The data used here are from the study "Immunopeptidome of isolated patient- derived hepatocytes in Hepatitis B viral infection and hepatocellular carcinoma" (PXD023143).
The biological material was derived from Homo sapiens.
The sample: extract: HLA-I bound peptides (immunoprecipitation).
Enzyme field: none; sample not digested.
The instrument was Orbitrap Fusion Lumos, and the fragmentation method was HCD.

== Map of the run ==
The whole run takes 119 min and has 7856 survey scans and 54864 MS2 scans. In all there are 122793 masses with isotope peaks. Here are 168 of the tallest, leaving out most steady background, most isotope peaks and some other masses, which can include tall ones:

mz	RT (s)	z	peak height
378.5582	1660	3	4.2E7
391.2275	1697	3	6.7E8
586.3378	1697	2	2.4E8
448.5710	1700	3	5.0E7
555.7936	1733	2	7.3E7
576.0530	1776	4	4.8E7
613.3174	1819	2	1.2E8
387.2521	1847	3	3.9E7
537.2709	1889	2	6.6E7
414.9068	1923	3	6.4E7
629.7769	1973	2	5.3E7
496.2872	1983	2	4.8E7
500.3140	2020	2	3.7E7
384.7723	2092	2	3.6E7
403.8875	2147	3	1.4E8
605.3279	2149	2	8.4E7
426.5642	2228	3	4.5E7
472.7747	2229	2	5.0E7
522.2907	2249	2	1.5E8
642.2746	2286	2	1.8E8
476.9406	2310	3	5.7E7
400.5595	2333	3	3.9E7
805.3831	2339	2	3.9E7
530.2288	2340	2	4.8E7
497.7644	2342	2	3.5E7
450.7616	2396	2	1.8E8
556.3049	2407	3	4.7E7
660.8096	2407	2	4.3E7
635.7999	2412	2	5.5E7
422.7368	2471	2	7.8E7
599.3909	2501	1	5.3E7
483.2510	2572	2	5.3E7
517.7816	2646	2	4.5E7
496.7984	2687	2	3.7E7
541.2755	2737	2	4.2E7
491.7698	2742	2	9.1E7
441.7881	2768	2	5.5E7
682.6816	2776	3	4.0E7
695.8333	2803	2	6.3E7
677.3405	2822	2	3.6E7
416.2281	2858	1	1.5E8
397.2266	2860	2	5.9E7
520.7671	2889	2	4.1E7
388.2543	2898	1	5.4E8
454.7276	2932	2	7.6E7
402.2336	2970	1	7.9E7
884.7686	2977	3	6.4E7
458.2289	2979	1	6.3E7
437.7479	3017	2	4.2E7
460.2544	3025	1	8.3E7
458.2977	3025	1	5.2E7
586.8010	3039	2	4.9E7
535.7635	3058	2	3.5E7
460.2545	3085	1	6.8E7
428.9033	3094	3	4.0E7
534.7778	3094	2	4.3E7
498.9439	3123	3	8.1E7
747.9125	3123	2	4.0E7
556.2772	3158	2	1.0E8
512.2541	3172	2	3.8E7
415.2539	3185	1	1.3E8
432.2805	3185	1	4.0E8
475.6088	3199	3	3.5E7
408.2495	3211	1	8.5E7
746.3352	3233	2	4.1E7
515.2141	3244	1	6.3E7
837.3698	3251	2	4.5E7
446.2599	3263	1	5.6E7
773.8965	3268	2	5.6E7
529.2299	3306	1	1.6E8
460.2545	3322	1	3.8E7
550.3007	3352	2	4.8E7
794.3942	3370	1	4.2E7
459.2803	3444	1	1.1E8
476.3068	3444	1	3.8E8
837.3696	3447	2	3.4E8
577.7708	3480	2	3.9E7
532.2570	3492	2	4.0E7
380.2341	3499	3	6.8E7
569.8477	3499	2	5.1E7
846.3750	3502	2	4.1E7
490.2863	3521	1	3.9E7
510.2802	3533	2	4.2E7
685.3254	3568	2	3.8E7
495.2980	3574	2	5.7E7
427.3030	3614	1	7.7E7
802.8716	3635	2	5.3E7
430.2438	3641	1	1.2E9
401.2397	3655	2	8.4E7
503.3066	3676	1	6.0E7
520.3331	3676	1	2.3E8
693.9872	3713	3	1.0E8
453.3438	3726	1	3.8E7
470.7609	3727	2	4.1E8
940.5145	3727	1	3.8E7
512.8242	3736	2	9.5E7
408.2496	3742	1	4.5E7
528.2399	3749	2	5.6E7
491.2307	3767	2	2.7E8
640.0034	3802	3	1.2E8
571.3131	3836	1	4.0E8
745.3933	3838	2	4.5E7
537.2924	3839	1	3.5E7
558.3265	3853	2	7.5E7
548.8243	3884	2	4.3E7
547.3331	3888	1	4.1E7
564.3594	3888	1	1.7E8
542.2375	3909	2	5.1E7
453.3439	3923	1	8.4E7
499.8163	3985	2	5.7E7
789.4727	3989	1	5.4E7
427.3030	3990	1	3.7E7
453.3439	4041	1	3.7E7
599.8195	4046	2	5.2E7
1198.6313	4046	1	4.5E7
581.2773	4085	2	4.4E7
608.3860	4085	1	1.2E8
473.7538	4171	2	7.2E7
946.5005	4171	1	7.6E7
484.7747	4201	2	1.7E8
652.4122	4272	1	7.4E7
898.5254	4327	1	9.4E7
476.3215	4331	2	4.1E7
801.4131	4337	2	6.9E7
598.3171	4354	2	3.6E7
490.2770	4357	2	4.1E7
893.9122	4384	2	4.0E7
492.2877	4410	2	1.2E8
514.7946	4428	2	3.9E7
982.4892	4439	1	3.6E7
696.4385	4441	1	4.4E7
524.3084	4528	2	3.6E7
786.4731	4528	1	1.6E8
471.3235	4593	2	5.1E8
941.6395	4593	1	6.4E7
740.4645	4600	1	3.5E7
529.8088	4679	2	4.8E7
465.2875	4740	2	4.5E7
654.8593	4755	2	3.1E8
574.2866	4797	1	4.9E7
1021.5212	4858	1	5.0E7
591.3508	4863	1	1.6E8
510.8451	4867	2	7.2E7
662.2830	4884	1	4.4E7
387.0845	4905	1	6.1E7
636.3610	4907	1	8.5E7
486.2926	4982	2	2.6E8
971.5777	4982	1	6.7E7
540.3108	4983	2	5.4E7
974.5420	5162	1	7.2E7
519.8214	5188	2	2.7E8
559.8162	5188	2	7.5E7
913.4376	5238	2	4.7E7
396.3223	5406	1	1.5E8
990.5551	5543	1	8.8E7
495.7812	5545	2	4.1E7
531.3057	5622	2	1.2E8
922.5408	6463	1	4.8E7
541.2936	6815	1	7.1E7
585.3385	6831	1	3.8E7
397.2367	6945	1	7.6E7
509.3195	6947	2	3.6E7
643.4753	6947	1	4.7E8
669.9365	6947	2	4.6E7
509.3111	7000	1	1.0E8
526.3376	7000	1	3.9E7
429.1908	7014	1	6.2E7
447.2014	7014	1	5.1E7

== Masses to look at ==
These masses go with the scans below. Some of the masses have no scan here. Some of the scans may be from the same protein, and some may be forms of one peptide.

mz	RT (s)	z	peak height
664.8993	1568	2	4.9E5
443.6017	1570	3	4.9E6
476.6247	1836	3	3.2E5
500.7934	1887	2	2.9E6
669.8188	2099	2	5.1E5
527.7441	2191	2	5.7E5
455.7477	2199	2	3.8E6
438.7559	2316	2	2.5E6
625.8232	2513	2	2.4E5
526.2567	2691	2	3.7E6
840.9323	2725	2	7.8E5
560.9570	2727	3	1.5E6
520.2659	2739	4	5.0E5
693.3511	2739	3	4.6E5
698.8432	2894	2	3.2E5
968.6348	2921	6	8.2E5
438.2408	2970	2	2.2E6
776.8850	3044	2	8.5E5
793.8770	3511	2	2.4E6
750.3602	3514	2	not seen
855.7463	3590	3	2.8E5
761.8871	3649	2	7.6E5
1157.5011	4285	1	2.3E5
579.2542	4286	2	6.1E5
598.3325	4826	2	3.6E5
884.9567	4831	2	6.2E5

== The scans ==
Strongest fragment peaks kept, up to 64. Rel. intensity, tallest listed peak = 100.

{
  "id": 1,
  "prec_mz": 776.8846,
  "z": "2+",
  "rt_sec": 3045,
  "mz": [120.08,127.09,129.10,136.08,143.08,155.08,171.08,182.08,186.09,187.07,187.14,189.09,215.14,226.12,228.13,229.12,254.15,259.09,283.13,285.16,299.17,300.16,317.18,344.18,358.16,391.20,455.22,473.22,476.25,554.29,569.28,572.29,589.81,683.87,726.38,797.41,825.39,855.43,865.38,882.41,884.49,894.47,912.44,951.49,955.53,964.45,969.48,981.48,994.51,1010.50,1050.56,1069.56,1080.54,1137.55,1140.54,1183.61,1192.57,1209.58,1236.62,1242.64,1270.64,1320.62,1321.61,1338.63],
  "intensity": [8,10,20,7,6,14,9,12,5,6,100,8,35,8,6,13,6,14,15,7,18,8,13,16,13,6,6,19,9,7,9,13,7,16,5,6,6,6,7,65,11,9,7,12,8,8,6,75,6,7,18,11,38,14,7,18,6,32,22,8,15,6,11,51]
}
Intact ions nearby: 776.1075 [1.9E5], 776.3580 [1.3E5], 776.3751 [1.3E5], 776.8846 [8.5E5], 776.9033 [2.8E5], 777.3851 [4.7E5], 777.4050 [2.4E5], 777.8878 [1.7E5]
Proposed sequence: TIEEVVGRANNSTY
Reliability: very high, 99%
From: Aldehyde dehydrogenase, mitochondrial (ALDH2, P05091)
Explained peaks:
  136.08 imm Y
  171.08 int ST-H2O
  182.08 y1
  186.09 int AN
  187.14 a2
  189.09 int ST
  215.14 b2
  229.12 int EV
  259.09 int EE
  283.13 y2
  344.18 b3
  358.16 int EEV
  455.22 b4-H2O
  473.22 b4
  572.29 b5
  825.39 y7
  865.38 y8-NH3
  882.41 y8
  884.49 b8
  955.53 b9
  964.45 y9-NH3
  981.48 y9
  1069.56 b10
  1080.54 y10
  1183.61 b11
  1209.58 y11
  1242.64 a12
  1270.64 b12
  1320.62 y12-H2O
  1338.63 y12

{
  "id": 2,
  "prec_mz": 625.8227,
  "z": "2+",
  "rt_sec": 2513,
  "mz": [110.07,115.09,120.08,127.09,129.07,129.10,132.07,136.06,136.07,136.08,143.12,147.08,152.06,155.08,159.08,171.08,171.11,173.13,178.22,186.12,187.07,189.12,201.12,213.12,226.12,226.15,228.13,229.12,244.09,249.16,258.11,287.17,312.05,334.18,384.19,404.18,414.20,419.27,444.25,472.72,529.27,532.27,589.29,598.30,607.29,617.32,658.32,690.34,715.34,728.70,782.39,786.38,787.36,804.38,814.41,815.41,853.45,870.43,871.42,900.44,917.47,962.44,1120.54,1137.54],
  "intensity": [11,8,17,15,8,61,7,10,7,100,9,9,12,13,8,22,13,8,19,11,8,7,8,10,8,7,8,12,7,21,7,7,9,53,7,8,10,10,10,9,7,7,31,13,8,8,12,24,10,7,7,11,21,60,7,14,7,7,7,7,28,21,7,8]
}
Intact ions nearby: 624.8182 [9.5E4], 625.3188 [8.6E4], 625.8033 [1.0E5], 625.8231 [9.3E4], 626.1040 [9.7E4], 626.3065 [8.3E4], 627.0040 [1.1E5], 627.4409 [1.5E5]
Proposed sequence: LGYINTGKQEGA
Reliability: very high, 99%
From: Aldehyde dehydrogenase, mitochondrial (ALDH2, P05091)
Explained peaks:
  129.07 y2-H2O
  136.08 imm Y
  143.12 a2
  147.08 y2
  159.08 int TG
  171.11 b2
  186.12 int GK
  187.07 int EG
  228.13 int IN
  258.11 y3-H2O
  287.17 int TGK
  334.18 b3
  404.18 y4
  532.27 y5
  589.29 y6
  690.34 y7
  786.38 y8-H2O
  787.36 y8-NH3
  804.38 y8
  900.44 y9-NH3
  917.47 y9
  1137.54 y11

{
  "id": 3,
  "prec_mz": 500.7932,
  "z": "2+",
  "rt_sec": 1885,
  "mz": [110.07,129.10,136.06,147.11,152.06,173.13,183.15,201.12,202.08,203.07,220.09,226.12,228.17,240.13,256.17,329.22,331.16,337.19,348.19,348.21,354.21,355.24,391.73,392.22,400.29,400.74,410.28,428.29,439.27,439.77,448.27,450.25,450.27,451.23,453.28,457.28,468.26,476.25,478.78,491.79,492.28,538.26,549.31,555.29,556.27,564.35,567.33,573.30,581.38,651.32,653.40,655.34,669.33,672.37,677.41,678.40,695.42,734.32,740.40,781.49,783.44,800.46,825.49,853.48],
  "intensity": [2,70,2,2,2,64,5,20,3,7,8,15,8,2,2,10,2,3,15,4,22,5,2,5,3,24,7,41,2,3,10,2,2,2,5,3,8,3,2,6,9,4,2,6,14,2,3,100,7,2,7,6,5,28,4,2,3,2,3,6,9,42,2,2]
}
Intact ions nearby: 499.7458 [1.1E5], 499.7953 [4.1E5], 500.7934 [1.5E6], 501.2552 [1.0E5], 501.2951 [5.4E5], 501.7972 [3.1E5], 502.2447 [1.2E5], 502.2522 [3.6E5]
Proposed sequence: TVKVPQKNS
Reliability: very high, 99%
From: Aldehyde dehydrogenase, mitochondrial (ALDH2, P05091)
Explained peaks:
  173.13 a2
  201.12 b2
  202.08 y2-H2O
  203.07 y2-NH3
  220.09 y2
  226.12 int PQ
  228.17 int VK
  329.22 b3
  331.16 y3-NH3
  348.19 y3
  354.21 int PQK
  391.73 y7-H2O^2
  392.22 y7-NH3^2
  400.29 a4
  400.74 y7^2
  410.28 b4-H2O
  428.29 b4
  439.27 b8-H2O^2
  448.27 b8^2
  450.27 y8^2
  453.28 int KVPQ
  468.26 int PQKN
  476.25 y4
  491.79 prec-H2O^2
  492.28 prec-NH3^2
  555.29 y5-H2O
  556.27 y5-NH3
  573.30 y5
  653.40 b6
  655.34 y6-NH3
  672.37 y6
  781.49 b7
  783.44 y7-NH3
  800.46 y7

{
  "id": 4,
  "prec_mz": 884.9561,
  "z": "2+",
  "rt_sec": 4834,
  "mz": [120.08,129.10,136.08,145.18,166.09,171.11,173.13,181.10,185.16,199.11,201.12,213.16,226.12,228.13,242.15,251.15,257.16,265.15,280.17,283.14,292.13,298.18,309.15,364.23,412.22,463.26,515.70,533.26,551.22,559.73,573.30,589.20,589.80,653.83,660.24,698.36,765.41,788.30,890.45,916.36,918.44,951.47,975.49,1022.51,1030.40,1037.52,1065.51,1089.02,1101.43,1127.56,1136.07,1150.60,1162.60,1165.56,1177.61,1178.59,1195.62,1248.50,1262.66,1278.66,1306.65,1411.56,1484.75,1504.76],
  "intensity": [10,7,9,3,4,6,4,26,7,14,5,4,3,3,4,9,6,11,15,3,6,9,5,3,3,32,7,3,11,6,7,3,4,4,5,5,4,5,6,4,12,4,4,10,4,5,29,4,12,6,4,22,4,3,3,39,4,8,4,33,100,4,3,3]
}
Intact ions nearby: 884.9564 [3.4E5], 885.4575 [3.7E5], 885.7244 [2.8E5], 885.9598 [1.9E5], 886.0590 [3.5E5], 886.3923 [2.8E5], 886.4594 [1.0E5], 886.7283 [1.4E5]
Proposed sequence: GGGIAADRGYFIQPTVF
Reliability: very high, 98%
From: Aldehyde dehydrogenase, mitochondrial (ALDH2, P05091)
Explained peaks:
  120.08 imm F
  136.08 imm Y
  166.09 y1
  171.11 int GI
  173.13 int TV-CO
  181.10 int PT-H2O
  199.11 int PT
  201.12 int TV
  226.12 int QP
  228.13 int GGI
  242.15 int IQ
  265.15 y2
  280.17 int PTV-H2O
  298.18 int PTV
  463.26 y4
  533.26 b11^2
  573.30 y5-H2O
  589.80 b12^2
  653.83 b13^2
  698.36 b8
  890.45 a10
  918.44 b10
  1037.52 a11
  1065.51 b11
  1150.60 a12
  1178.59 b12
  1278.66 a13
  1306.65 b13
  1484.75 y13
  1504.76 b15

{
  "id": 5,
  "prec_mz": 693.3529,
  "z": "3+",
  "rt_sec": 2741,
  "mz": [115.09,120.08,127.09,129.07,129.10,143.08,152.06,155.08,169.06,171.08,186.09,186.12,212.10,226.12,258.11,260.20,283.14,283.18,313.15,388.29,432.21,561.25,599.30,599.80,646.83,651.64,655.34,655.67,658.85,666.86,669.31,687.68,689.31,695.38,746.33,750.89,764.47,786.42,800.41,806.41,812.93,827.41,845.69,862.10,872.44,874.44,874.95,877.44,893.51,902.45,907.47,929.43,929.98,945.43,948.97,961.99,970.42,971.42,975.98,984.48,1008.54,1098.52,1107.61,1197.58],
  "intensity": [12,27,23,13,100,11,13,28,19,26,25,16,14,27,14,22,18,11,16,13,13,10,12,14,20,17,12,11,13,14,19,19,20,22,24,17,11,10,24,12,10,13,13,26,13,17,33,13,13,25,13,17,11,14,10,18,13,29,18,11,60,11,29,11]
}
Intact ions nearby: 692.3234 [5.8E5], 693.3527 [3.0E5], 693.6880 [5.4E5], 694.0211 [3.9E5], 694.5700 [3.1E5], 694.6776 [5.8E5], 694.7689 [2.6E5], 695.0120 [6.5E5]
Proposed sequence: DSKTEQGPQVDETQFKKI
Reliability: very high, 99%
From: Aldehyde dehydrogenase, mitochondrial (ALDH2, P05091)
Explained peaks:
  120.08 imm F
  260.20 y2
  283.14 int QGP
  313.15 b3-H2O
  388.29 y3
  432.21 b4
  561.25 b5
  666.86 y11^2
  687.68 prec-NH3^3
  689.31 b6
  695.38 y12^2
  746.33 b7
  750.89 y13-NH3^2
  764.47 y6
  874.44 y15^2
  874.95 y15^2 13C
  893.51 y7
  929.98 y16-NH3^2
  1008.54 y8
  1107.61 y9

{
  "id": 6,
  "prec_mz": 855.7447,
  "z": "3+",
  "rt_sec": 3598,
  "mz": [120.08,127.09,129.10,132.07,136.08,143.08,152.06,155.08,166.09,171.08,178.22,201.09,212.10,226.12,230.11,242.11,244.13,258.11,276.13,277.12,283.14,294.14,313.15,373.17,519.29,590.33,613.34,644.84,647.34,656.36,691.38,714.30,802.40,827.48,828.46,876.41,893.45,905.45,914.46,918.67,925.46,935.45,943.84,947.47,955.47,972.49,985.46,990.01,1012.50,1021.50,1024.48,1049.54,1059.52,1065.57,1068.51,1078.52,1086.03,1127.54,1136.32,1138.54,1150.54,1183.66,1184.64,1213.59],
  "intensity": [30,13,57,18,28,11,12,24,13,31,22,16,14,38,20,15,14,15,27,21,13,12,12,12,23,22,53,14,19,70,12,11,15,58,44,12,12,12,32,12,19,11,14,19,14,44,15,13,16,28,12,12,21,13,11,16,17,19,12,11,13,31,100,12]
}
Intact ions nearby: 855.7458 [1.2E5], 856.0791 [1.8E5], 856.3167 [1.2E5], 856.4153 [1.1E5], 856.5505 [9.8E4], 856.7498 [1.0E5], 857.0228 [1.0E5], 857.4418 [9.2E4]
Proposed sequence: SRVVGNPFDSKTEQGPQVDETQF
Reliability: high, 90%
From: Aldehyde dehydrogenase, mitochondrial (ALDH2, P05091)
Explained peaks:
  120.08 imm F
  166.09 y1
  276.13 y2-H2O
  277.12 y2-NH3
  283.14 int QGP
  294.14 y2
  613.34 b6
  644.84 b12^2
  905.45 b17-H2O^2
  914.46 b17^2
  955.47 b9-NH3
  972.49 b9
  1012.50 b19-H2O^2
  1021.50 b19^2
  1059.52 b10
  1086.03 b20^2
  1127.54 b21-H2O^2

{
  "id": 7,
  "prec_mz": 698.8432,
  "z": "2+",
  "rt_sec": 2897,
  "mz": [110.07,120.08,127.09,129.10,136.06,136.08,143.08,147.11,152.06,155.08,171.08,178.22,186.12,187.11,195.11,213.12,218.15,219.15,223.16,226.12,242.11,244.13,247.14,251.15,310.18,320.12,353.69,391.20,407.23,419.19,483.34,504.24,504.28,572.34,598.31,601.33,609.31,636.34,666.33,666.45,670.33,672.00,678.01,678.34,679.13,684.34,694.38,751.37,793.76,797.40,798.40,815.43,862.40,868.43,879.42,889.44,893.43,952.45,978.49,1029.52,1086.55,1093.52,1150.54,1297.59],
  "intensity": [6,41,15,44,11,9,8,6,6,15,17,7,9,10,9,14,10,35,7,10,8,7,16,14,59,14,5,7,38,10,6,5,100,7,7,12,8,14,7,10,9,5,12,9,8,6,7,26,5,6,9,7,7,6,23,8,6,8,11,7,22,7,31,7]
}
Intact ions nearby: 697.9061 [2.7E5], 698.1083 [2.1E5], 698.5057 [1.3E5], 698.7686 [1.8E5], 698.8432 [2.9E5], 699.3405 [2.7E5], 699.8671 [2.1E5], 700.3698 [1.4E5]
Proposed sequence: VFGDVQDGM(+15.99)TIAK
Reliability: very high, 99%
From: Aldehyde dehydrogenase, mitochondrial (ALDH2, P05091)
Explained peaks:
  120.08 imm F
  129.10 y1-H2O
  147.11 y1
  218.15 y2
  219.15 a2
  247.14 b2
  320.12 int FGD
  391.20 a4
  419.19 b4
  572.34 y6-CH4SO
  636.34 y6
  751.37 y7
  815.43 y8-CH4SO
  862.40 y8-NH3
  879.42 y8
  978.49 y9
  1029.52 y10-CH4SO
  1086.55 y11-CH4SO
  1093.52 y10
  1150.54 y11

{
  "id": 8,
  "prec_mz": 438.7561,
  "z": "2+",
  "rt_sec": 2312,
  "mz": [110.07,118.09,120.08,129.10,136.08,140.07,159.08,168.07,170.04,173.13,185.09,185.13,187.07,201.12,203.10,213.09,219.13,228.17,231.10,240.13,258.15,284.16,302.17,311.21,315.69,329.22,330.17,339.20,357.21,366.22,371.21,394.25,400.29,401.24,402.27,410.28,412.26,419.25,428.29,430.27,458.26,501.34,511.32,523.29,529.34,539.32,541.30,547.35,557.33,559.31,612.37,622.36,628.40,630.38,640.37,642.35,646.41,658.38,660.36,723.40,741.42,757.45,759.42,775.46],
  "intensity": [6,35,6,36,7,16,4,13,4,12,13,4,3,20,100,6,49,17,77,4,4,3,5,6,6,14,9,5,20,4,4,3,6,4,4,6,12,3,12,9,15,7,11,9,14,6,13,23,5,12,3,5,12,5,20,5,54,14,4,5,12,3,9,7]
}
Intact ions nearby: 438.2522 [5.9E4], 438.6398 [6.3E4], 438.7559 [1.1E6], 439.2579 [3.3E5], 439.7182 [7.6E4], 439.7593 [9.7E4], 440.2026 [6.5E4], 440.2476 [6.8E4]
Proposed sequence: TEVKTVTV
Reliability: very high, 99%
From: Aldehyde dehydrogenase, mitochondrial (ALDH2, P05091) (or a close relative)
Explained peaks:
  118.09 y1
  201.12 y2-H2O
  203.10 a2
  213.09 b2-H2O
  219.13 y2
  228.17 int VK
  231.10 b2
  302.17 a3
  311.21 int VKT-H2O
  329.22 int VKT
  330.17 b3
  339.20 int EVK-H2O
  357.21 int EVK
  371.21 b7-H2O^2
  401.24 y4-H2O
  419.25 y4
  428.29 int VKTV
  430.27 a4
  458.26 b4
  529.34 y5-H2O
  541.30 b5-H2O
  547.35 y5
  559.31 b5
  628.40 y6-H2O
  630.38 a6
  640.37 b6-H2O
  646.41 y6
  658.38 b6
  741.42 b7-H2O
  757.45 y7-H2O
  759.42 b7
  775.46 y7

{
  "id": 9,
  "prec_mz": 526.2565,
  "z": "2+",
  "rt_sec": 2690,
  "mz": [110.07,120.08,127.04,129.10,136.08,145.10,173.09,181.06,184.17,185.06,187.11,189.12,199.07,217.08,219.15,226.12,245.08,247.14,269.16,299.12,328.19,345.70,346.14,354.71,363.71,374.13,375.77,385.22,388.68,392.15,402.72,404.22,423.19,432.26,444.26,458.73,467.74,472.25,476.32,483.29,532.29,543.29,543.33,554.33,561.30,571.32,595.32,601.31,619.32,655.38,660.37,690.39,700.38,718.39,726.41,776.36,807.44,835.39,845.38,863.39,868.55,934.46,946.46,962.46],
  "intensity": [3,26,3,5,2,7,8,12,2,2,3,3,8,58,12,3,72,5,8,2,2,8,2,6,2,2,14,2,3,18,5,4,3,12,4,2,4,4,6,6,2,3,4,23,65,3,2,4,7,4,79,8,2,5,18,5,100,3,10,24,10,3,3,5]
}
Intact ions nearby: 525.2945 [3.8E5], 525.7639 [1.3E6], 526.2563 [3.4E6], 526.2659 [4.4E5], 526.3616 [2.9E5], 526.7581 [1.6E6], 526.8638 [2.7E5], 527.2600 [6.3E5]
Proposed sequence: DEFVERSVA
Reliability: very high, 99%
From: Aldehyde dehydrogenase, mitochondrial (ALDH2, P05091)
Explained peaks:
  120.08 imm F
  187.11 int SV
  189.12 y2
  217.08 a2
  219.15 int FV-CO
  245.08 b2
  247.14 int FV
  374.13 b3-H2O
  385.22 int VER
  388.68 b6^2
  392.15 b3
  404.22 y7^2
  423.19 b7-H2O^2
  432.26 y4
  472.25 int VERS
  532.29 int FVER
  543.29 y5-H2O
  561.30 y5
  660.37 y6
  776.36 b6
  807.44 y7
  845.38 b7-H2O
  863.39 b7
  934.46 a8
  962.46 b8

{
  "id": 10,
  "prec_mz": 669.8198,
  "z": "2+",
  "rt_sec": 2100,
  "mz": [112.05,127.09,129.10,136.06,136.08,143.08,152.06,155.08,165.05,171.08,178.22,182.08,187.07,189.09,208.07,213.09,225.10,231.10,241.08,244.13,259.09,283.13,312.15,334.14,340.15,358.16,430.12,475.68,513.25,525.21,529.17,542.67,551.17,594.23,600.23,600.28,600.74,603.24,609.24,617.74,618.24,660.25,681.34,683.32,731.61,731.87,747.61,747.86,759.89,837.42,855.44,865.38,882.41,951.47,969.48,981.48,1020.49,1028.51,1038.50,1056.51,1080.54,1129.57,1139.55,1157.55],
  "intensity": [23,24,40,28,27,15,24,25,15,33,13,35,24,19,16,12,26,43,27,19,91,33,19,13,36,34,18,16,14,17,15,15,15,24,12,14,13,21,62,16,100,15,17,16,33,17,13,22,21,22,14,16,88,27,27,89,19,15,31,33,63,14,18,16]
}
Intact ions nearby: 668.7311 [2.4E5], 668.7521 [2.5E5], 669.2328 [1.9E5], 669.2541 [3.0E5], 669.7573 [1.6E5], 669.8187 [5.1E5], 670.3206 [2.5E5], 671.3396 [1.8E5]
Compared with scan 1, the neutral mass is about 214.13 Da lighter. The peaks in common include scan 1's y1, y2, y8, y9 and y10. Moved by the same mass: that scan's b4 to 259.09 (b2 here), b5 to 358.16 (b3 here), b10 to 855.44 (b8 here), b11 to 969.48 (b9 here), b12 to 1056.51 (b10 here).
Proposed sequence: EEVVGRANNSTY
Reliability: very high, 99%
From: Aldehyde dehydrogenase, mitochondrial (ALDH2, P05091)
Explained peaks:
  136.08 imm Y
  171.08 int ST-H2O
  182.08 y1
  189.09 int ST
  231.10 a2
  241.08 b2-H2O
  259.09 b2
  283.13 y2
  340.15 b3-H2O
  358.16 b3
  837.42 b8-H2O
  855.44 b8
  865.38 y8-NH3
  882.41 y8
  951.47 b9-H2O
  969.48 b9
  981.48 y9
  1028.51 a10
  1038.50 b10-H2O
  1056.51 b10
  1080.54 y10
  1139.55 b11-H2O
  1157.55 b11

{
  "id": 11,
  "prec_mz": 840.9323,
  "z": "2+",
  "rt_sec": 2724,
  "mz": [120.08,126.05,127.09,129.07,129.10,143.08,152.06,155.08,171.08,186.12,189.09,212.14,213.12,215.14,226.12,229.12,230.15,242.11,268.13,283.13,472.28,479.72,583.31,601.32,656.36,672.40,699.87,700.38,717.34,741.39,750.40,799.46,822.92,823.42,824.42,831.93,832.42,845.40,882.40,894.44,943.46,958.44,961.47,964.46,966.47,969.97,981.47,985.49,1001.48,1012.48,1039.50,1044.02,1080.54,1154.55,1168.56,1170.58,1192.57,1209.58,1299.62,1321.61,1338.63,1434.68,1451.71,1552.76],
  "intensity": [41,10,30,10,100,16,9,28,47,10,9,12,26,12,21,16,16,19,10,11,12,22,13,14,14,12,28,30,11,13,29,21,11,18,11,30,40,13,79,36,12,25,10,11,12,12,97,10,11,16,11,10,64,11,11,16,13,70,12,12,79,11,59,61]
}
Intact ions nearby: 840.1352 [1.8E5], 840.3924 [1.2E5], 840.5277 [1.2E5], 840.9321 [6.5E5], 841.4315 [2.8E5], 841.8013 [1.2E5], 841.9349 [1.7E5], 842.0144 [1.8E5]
Compared with scan 1, this peptide measures about 128.10 Da heavier. Recurring here: scan 1's y2, y8, y9, y10, y11 and y12. Shifted by that mass: that scan's b3 to 472.28 (b4 here), b4 to 601.32 (b5 here), b5 to 700.38 (b6 here).
Proposed sequence: KTIEEVVGRANNSTY
Reliability: very high, 99%
From: Aldehyde dehydrogenase, mitochondrial (ALDH2, P05091)
Explained peaks:
  171.08 int ST-H2O
  189.09 int ST
  212.14 b2-H2O
  213.12 b2-NH3
  215.14 int TI
  229.12 int EV
  230.15 b2
  283.13 y2
  472.28 b4
  583.31 b5-H2O
  601.32 b5
  656.36 b12^2
  672.40 a6
  699.87 b13^2
  700.38 b6
  741.39 b14-H2O^2
  750.40 b14^2
  799.46 b7
  831.93 prec-H2O^2
  832.42 prec-NH3^2
  882.40 y8
  981.47 y9
  1080.54 y10
  1192.57 y11-NH3
  1209.58 y11
  1338.63 y12
  1434.68 y13-NH3
  1451.71 y13
  1552.76 y14

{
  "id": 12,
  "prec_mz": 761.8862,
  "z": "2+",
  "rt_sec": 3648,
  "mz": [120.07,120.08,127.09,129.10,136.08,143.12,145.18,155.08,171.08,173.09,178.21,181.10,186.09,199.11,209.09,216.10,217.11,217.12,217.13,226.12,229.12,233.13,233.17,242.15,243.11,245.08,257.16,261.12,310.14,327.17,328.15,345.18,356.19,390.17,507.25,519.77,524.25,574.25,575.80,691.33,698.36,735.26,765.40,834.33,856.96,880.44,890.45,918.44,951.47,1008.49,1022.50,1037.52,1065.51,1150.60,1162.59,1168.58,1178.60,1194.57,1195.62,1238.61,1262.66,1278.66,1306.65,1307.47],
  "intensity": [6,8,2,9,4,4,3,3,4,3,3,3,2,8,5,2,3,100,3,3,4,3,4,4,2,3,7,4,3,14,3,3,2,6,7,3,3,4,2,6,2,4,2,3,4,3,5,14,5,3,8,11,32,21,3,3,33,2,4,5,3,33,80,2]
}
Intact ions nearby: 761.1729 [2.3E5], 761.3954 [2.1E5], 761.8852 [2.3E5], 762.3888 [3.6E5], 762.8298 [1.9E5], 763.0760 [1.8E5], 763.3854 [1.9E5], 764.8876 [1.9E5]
Against scan 4, the neutral mass is about 246.14 Da lighter. Shared peaks include that scan's b8, b10, b11, b12 and b13. Moved by the same mass: that scan's y4 to 217.12 (y2 here), y13 to 1238.61 (y11 here).
Proposed sequence: GGGIAADRGYFIQPT
Reliability: very high, 99%
From: Aldehyde dehydrogenase, mitochondrial (ALDH2, P05091)
Explained peaks:
  120.07 y1
  120.08 imm F
  136.08 imm Y
  199.11 y2-H2O
  217.12 y2
  226.12 int QP
  242.15 int IQ
  327.17 y3-H2O
  328.15 y3-NH3
  345.18 y3
  356.19 b5
  698.36 b8
  890.45 a10
  918.44 b10
  1037.52 a11
  1065.51 b11
  1150.60 a12
  1178.60 b12
  1238.61 y11
  1278.66 a13
  1306.65 b13

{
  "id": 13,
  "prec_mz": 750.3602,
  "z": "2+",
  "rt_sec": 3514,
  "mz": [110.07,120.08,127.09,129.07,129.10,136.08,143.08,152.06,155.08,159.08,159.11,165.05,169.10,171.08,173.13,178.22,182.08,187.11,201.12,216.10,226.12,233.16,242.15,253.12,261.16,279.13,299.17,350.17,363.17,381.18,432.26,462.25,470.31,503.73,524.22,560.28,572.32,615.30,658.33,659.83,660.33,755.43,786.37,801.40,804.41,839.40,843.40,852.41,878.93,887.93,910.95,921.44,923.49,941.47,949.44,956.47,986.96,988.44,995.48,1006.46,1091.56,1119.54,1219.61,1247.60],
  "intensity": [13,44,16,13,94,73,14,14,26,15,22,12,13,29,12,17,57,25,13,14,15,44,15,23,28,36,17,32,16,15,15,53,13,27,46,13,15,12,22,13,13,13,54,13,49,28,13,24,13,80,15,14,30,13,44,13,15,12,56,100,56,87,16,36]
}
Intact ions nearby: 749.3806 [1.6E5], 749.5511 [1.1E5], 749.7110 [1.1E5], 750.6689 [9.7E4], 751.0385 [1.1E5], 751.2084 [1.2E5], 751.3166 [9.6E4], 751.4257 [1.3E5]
Proposed sequence: GSGRELGEYGLQAY
Reliability: very high, 99%
From: Aldehyde dehydrogenase, mitochondrial (ALDH2, P05091)
Explained peaks:
  136.08 imm Y
  182.08 y1
  253.12 y2
  299.17 int GLQ
  363.17 y3-H2O
  381.18 y3
  503.73 b10^2
  560.28 b11^2
  615.30 b12-H2O^2
  659.83 b13^2
  660.33 b13^2 13C
  786.37 b8
  843.40 y7
  921.44 a9
  949.44 b9
  988.44 b10-H2O
  995.48 y9-H2O
  1006.46 b10
  1091.56 a11
  1119.54 b11
  1219.61 a12
  1247.60 b12

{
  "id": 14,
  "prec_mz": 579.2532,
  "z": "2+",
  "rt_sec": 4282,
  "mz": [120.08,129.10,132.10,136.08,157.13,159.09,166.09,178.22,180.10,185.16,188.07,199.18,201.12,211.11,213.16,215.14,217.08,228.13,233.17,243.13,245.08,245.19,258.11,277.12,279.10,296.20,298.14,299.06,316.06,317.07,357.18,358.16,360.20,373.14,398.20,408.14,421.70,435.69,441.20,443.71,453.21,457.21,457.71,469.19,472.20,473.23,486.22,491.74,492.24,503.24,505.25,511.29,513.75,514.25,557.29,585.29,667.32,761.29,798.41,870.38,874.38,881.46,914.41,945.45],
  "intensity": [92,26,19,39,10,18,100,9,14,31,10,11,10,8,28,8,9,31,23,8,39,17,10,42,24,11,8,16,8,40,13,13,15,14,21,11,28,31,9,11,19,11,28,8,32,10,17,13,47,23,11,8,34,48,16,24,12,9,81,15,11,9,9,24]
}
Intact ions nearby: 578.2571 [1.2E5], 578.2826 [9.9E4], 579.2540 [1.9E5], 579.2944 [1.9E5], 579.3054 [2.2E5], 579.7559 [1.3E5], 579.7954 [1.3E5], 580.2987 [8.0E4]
Proposed sequence: VQEDIYDEF
Reliability: very high, 99%
From: Aldehyde dehydrogenase, mitochondrial (ALDH2, P05091)
Explained peaks:
  120.08 imm F
  136.08 imm Y
  166.09 y1
  211.11 b2-NH3
  228.13 b2
  277.12 y2-H2O
  357.18 b3
  358.16 int EDI
  373.14 int QED
  408.14 int YDE
  472.20 b4
  486.22 int QEDI
  557.29 a5
  585.29 b5

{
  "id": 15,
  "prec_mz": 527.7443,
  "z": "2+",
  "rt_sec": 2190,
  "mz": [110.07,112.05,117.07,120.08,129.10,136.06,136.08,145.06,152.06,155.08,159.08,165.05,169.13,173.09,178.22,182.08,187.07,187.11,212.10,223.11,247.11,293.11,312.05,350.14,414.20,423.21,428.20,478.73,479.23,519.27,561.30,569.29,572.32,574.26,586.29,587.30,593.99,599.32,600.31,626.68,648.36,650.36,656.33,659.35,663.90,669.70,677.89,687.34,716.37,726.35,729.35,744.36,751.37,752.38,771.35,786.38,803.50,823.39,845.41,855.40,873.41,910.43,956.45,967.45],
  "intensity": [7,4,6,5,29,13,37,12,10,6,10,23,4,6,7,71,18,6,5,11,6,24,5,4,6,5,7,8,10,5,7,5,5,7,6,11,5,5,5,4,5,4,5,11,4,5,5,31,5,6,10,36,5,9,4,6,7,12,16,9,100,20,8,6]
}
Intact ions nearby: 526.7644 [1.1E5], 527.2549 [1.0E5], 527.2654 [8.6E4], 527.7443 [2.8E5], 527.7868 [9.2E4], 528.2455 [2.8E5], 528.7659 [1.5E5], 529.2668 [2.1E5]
Proposed sequence: SGSGRELGEY
Reliability: very high, 99%
From: Aldehyde dehydrogenase, mitochondrial (ALDH2, P05091)
Explained peaks:
  117.07 a2
  136.08 imm Y
  145.06 b2
  159.08 int GE-CO
  182.08 y1
  187.07 int GE
  293.11 y2-H2O
  350.14 y3-H2O
  428.20 b9-H2O^2
  574.26 b6
  659.35 a7
  687.34 b7
  716.37 a8
  726.35 b8-H2O
  744.36 b8
  823.39 y7
  845.41 a9
  855.40 b9-H2O
  873.41 b9
  910.43 y8
  967.45 y9

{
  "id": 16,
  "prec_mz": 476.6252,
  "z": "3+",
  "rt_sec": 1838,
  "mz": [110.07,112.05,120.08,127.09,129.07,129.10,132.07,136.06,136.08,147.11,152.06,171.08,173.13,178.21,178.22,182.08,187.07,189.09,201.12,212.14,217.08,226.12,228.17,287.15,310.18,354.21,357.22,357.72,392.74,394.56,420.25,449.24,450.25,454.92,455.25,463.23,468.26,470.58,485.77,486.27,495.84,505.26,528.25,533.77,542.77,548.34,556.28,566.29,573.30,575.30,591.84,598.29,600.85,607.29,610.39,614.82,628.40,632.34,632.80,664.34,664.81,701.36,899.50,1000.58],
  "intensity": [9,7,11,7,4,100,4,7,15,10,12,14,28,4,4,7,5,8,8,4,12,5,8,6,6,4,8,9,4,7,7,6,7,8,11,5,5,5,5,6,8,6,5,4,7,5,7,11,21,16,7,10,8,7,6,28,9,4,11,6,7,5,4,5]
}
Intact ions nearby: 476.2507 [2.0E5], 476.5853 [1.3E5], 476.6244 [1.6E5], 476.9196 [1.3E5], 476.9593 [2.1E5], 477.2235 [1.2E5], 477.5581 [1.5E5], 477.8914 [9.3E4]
Proposed sequence: VKTVTVKVPQKNS
Reliability: moderate, 80%
From: Aldehyde dehydrogenase, mitochondrial (ALDH2, P05091), if the peptide is right
Explained peaks:
  228.17 b2
  287.15 y5^2
  556.28 y5-NH3
  573.30 y5
  600.85 y11^2
  610.39 b6-H2O
  628.40 b6
  1000.58 y9

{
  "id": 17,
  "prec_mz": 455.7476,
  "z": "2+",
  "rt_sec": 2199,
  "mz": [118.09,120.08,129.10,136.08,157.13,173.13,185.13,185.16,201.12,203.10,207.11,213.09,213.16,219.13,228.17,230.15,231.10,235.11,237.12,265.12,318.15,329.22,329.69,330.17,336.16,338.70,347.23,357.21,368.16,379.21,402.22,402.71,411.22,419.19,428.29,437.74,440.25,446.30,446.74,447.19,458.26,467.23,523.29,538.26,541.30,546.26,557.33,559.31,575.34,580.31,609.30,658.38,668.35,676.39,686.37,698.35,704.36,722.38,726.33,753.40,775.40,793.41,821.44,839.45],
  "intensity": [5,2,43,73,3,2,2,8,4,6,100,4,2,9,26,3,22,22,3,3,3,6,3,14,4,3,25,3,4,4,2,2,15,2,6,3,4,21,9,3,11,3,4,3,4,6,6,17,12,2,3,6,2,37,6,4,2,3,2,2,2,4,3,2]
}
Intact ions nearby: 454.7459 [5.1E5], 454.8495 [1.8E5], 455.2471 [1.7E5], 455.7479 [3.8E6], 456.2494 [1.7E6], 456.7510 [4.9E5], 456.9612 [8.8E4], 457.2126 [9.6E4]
Proposed sequence: AYTEVKTV
Reliability: very high, 99%
From: Aldehyde dehydrogenase, mitochondrial (ALDH2, P05091) (or a close relative)
Explained peaks:
  118.09 y1
  136.08 imm Y
  201.12 y2-H2O
  203.10 int TE-CO
  207.11 a2
  213.09 int TE-H2O
  219.13 y2
  228.17 int VK
  230.15 int KT
  231.10 int TE
  235.11 b2
  237.12 int YT-CO
  265.12 int YT
  318.15 b3-H2O
  329.22 y3-H2O
  329.69 y6-H2O^2
  330.17 int TEV
  336.16 b3
  338.70 y6^2
  347.23 y3
  357.21 int EVK
  411.22 y7-H2O^2
  428.29 y4-H2O
  446.30 y4
  446.74 prec-H2O^2
  447.19 b4-H2O
  458.26 int TEVK
  546.26 b5-H2O
  557.33 y5-H2O
  575.34 y5
  658.38 y6-H2O
  676.39 y6
  775.40 b7-H2O
  793.41 b7
  821.44 y7-H2O
  839.45 y7

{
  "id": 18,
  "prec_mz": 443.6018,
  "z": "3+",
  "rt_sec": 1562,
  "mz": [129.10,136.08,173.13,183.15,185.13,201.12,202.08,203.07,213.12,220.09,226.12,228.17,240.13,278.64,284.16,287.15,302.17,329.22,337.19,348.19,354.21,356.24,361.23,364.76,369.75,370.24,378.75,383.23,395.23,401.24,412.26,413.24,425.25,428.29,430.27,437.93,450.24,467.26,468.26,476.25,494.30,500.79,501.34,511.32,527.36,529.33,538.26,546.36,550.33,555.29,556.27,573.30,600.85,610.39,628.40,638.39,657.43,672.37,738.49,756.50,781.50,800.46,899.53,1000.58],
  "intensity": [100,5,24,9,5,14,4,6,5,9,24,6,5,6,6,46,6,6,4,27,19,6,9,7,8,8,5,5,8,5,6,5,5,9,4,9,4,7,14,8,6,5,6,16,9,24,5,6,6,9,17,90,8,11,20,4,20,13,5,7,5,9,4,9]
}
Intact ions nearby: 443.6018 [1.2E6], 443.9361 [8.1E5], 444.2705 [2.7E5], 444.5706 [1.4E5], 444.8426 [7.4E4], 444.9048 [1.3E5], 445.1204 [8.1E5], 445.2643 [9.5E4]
Compared with scan 3, the neutral mass is about 328.21 Da heavier. The peaks in common include scan 3's y2, y3, y4, y5, y6 and y7. Moved by the same mass: that scan's b2 to 529.33 (b5 here), b3 to 657.43 (b6 here), b4 to 756.50 (b7 here).
Proposed sequence: KTVTVKVPQKNS
Reliability: very high, 99%
From: Aldehyde dehydrogenase, mitochondrial (ALDH2, P05091)
Explained peaks:
  173.13 int TV-CO
  201.12 int TV
  202.08 y2-H2O
  203.07 y2-NH3
  213.12 b2-NH3
  220.09 y2
  226.12 int PQ
  228.17 int VK
  278.64 y5-NH3^2
  284.16 int TVT-H2O
  287.15 y5^2
  302.17 int TVT
  329.22 b3
  348.19 y3
  354.21 int PQK
  369.75 b7-H2O^2
  370.24 b7-NH3^2
  378.75 b7^2
  401.24 int TVTV
  412.26 b4-H2O
  413.24 b4-NH3
  428.29 int VTVK
  430.27 b4
  437.93 prec-NH3^3
  468.26 int PQKN
  476.25 y4
  500.79 y9^2
  501.34 a5
  511.32 b5-H2O
  529.33 b5
  550.33 y10^2
  555.29 y5-H2O
  556.27 y5-NH3
  573.30 y5
  600.85 y11^2
  657.43 b6
  672.37 y6
  738.49 b7-H2O
  756.50 b7
  800.46 y7
  899.53 y8
  1000.58 y9

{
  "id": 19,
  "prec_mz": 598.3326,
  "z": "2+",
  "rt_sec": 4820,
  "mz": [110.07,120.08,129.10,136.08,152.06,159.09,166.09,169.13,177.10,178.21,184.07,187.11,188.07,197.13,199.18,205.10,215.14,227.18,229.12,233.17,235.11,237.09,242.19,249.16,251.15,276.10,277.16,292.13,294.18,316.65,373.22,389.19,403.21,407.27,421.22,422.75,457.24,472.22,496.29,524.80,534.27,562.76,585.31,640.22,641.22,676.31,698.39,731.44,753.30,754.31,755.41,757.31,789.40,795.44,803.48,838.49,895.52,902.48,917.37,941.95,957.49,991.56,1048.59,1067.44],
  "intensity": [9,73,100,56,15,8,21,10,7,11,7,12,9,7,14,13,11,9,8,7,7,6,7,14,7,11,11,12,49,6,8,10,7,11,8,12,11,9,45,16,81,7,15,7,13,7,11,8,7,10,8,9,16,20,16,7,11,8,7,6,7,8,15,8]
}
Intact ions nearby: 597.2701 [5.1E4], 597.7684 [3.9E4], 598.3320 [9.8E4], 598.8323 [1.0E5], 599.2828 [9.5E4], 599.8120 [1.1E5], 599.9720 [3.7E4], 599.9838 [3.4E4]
Proposed sequence: FGPVM(+15.99)QILKF
Reliability: very high, 98%
From: Aldehyde dehydrogenase, mitochondrial (ALDH2, P05091)
Explained peaks:
  120.08 imm F
  166.09 y1
  177.10 a2
  205.10 b2
  277.16 y2-NH3
  294.18 y2
  389.19 int M(+15.99)QI
  407.27 y3
  472.22 int PVM(+15.99)Q
  496.29 y8^2
  524.80 y9^2
  585.31 int PVM(+15.99)QI
  676.31 b6
  698.39 int PVM(+15.99)QIL
  731.44 y6-CH4SO
  789.40 b7
  795.44 y6
  902.48 b8
  991.56 y8
  1048.59 y9

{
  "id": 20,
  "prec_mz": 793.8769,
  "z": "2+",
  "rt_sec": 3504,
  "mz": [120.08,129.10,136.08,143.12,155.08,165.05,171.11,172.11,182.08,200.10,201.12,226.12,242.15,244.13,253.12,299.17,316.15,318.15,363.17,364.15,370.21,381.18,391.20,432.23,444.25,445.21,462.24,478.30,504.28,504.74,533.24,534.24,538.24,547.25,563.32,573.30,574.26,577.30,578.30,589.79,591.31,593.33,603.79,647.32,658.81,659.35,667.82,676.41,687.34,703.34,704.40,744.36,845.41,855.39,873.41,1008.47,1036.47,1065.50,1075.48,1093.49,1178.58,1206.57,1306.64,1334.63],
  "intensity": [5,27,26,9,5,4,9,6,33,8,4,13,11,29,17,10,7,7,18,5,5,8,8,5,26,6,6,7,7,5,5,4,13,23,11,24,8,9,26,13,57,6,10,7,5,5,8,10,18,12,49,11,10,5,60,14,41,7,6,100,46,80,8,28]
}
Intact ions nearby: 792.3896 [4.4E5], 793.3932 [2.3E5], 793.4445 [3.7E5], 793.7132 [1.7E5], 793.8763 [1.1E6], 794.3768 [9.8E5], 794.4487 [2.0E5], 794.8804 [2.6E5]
Against scan 13, the neutral mass is about 87.03 Da heavier. Shared peaks include that scan's y1, y2 and y3. Shifted by that mass, divided by the ion's charge: scan 13's b8 to 873.41 (b9 here), b9 to 1036.47 (b10 here), b10 to 1093.49 (b11 here), b10^2 to 547.25 (b11^2 here), b11 to 1206.57 (b12 here).
Proposed sequence: SGSGRELGEYGLQAY
Reliability: very high, 99%
From: Aldehyde dehydrogenase, mitochondrial (ALDH2, P05091)
Explained peaks:
  136.08 imm Y
  143.12 int LG-CO
  171.11 int LG
  172.11 int QA-CO
  182.08 y1
  200.10 int QA
  242.15 int LQ
  253.12 y2
  299.17 int GLQ
  363.17 y3-H2O
  364.15 y3-NH3
  370.21 int GLQA
  381.18 y3
  445.21 b5
  462.24 int YGLQ
  538.24 b11-H2O^2
  547.25 b11^2
  574.26 b6
  603.79 b12^2
  658.81 b13-H2O^2
  659.35 a7
  667.82 b13^2
  687.34 b7
  703.34 b14^2
  744.36 b8
  845.41 a9
  855.39 b9-H2O
  873.41 b9
  1008.47 a10
  1036.47 b10
  1065.50 a11
  1075.48 b11-H2O
  1093.49 b11
  1178.58 a12
  1206.57 b12
  1306.64 a13
  1334.63 b13

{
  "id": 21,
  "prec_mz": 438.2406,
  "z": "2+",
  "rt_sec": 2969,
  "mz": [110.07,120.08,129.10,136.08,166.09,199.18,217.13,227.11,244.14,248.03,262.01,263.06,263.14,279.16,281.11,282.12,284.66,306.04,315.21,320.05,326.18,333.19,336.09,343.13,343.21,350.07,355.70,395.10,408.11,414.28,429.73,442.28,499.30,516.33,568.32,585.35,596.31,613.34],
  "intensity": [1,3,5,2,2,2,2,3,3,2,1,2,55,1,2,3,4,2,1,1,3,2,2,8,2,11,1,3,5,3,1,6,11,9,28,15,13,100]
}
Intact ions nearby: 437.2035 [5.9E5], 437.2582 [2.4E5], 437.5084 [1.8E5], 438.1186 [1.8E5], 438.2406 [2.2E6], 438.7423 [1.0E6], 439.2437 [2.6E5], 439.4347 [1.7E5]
Proposed sequence: SRVVGNPF
Reliability: high, 95%
From: Aldehyde dehydrogenase, mitochondrial (ALDH2, P05091)
Explained peaks:
  120.08 imm F
  166.09 y1
  227.11 b2-NH3
  244.14 b2
  263.14 y2
  315.21 a3
  326.18 b3-NH3
  343.21 b3
  355.70 b7^2
  414.28 a4
  429.73 prec-NH3^2
  442.28 b4
  499.30 b5
  585.35 a6
  596.31 b6-NH3
  613.34 b6

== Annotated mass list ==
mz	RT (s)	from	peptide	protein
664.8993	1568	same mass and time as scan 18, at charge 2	KTVTVKVPQKNS	ALDH2
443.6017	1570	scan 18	KTVTVKVPQKNS	ALDH2
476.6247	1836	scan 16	VKTVTVKVPQKNS (uncertain)	ALDH2, if the peptide is right
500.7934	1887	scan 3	TVKVPQKNS	ALDH2
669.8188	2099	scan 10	EEVVGRANNSTY	ALDH2
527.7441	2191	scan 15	SGSGRELGEY	ALDH2
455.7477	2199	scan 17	AYTEVKTV	ALDH2 (or a close relative)
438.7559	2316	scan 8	TEVKTVTV	ALDH2 (or a close relative)
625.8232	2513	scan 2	LGYINTGKQEGA	ALDH2
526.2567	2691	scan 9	DEFVERSVA	ALDH2
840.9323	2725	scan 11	KTIEEVVGRANNSTY	ALDH2
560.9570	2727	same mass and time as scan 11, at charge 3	KTIEEVVGRANNSTY	ALDH2
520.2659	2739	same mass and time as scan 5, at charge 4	DSKTEQGPQVDETQFKKI	ALDH2
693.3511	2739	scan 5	DSKTEQGPQVDETQFKKI	ALDH2
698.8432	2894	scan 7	VFGDVQDGM(+15.99)TIAK	ALDH2
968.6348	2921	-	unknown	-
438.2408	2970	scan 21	SRVVGNPF	ALDH2
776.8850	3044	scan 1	TIEEVVGRANNSTY	ALDH2
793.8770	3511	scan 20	SGSGRELGEYGLQAY	ALDH2
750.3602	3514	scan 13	GSGRELGEYGLQAY	ALDH2
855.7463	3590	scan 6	SRVVGNPFDSKTEQGPQVDETQF	ALDH2
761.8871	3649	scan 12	GGGIAADRGYFIQPT	ALDH2
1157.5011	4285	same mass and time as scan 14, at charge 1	VQEDIYDEF	ALDH2
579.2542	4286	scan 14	VQEDIYDEF	ALDH2
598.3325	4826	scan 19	FGPVM(+15.99)QILKF	ALDH2
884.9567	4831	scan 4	GGGIAADRGYFIQPTVF	ALDH2

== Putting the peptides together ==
- Scans 1, 2, 3, 4, 5, 6, 7, 8, 9, 10, 11, 12, 13, 14, 15, 17, 18, 19, 20 and 21: 20 peptides of Aldehyde dehydrogenase, mitochondrial (ALDH2, P05091). These scans cover residues 327-341, 345-382, 387-414, 418-442 and 488-517 of its 517 residues. 2 of the peptides could also come from a close relative. Scan 16 may belong here too.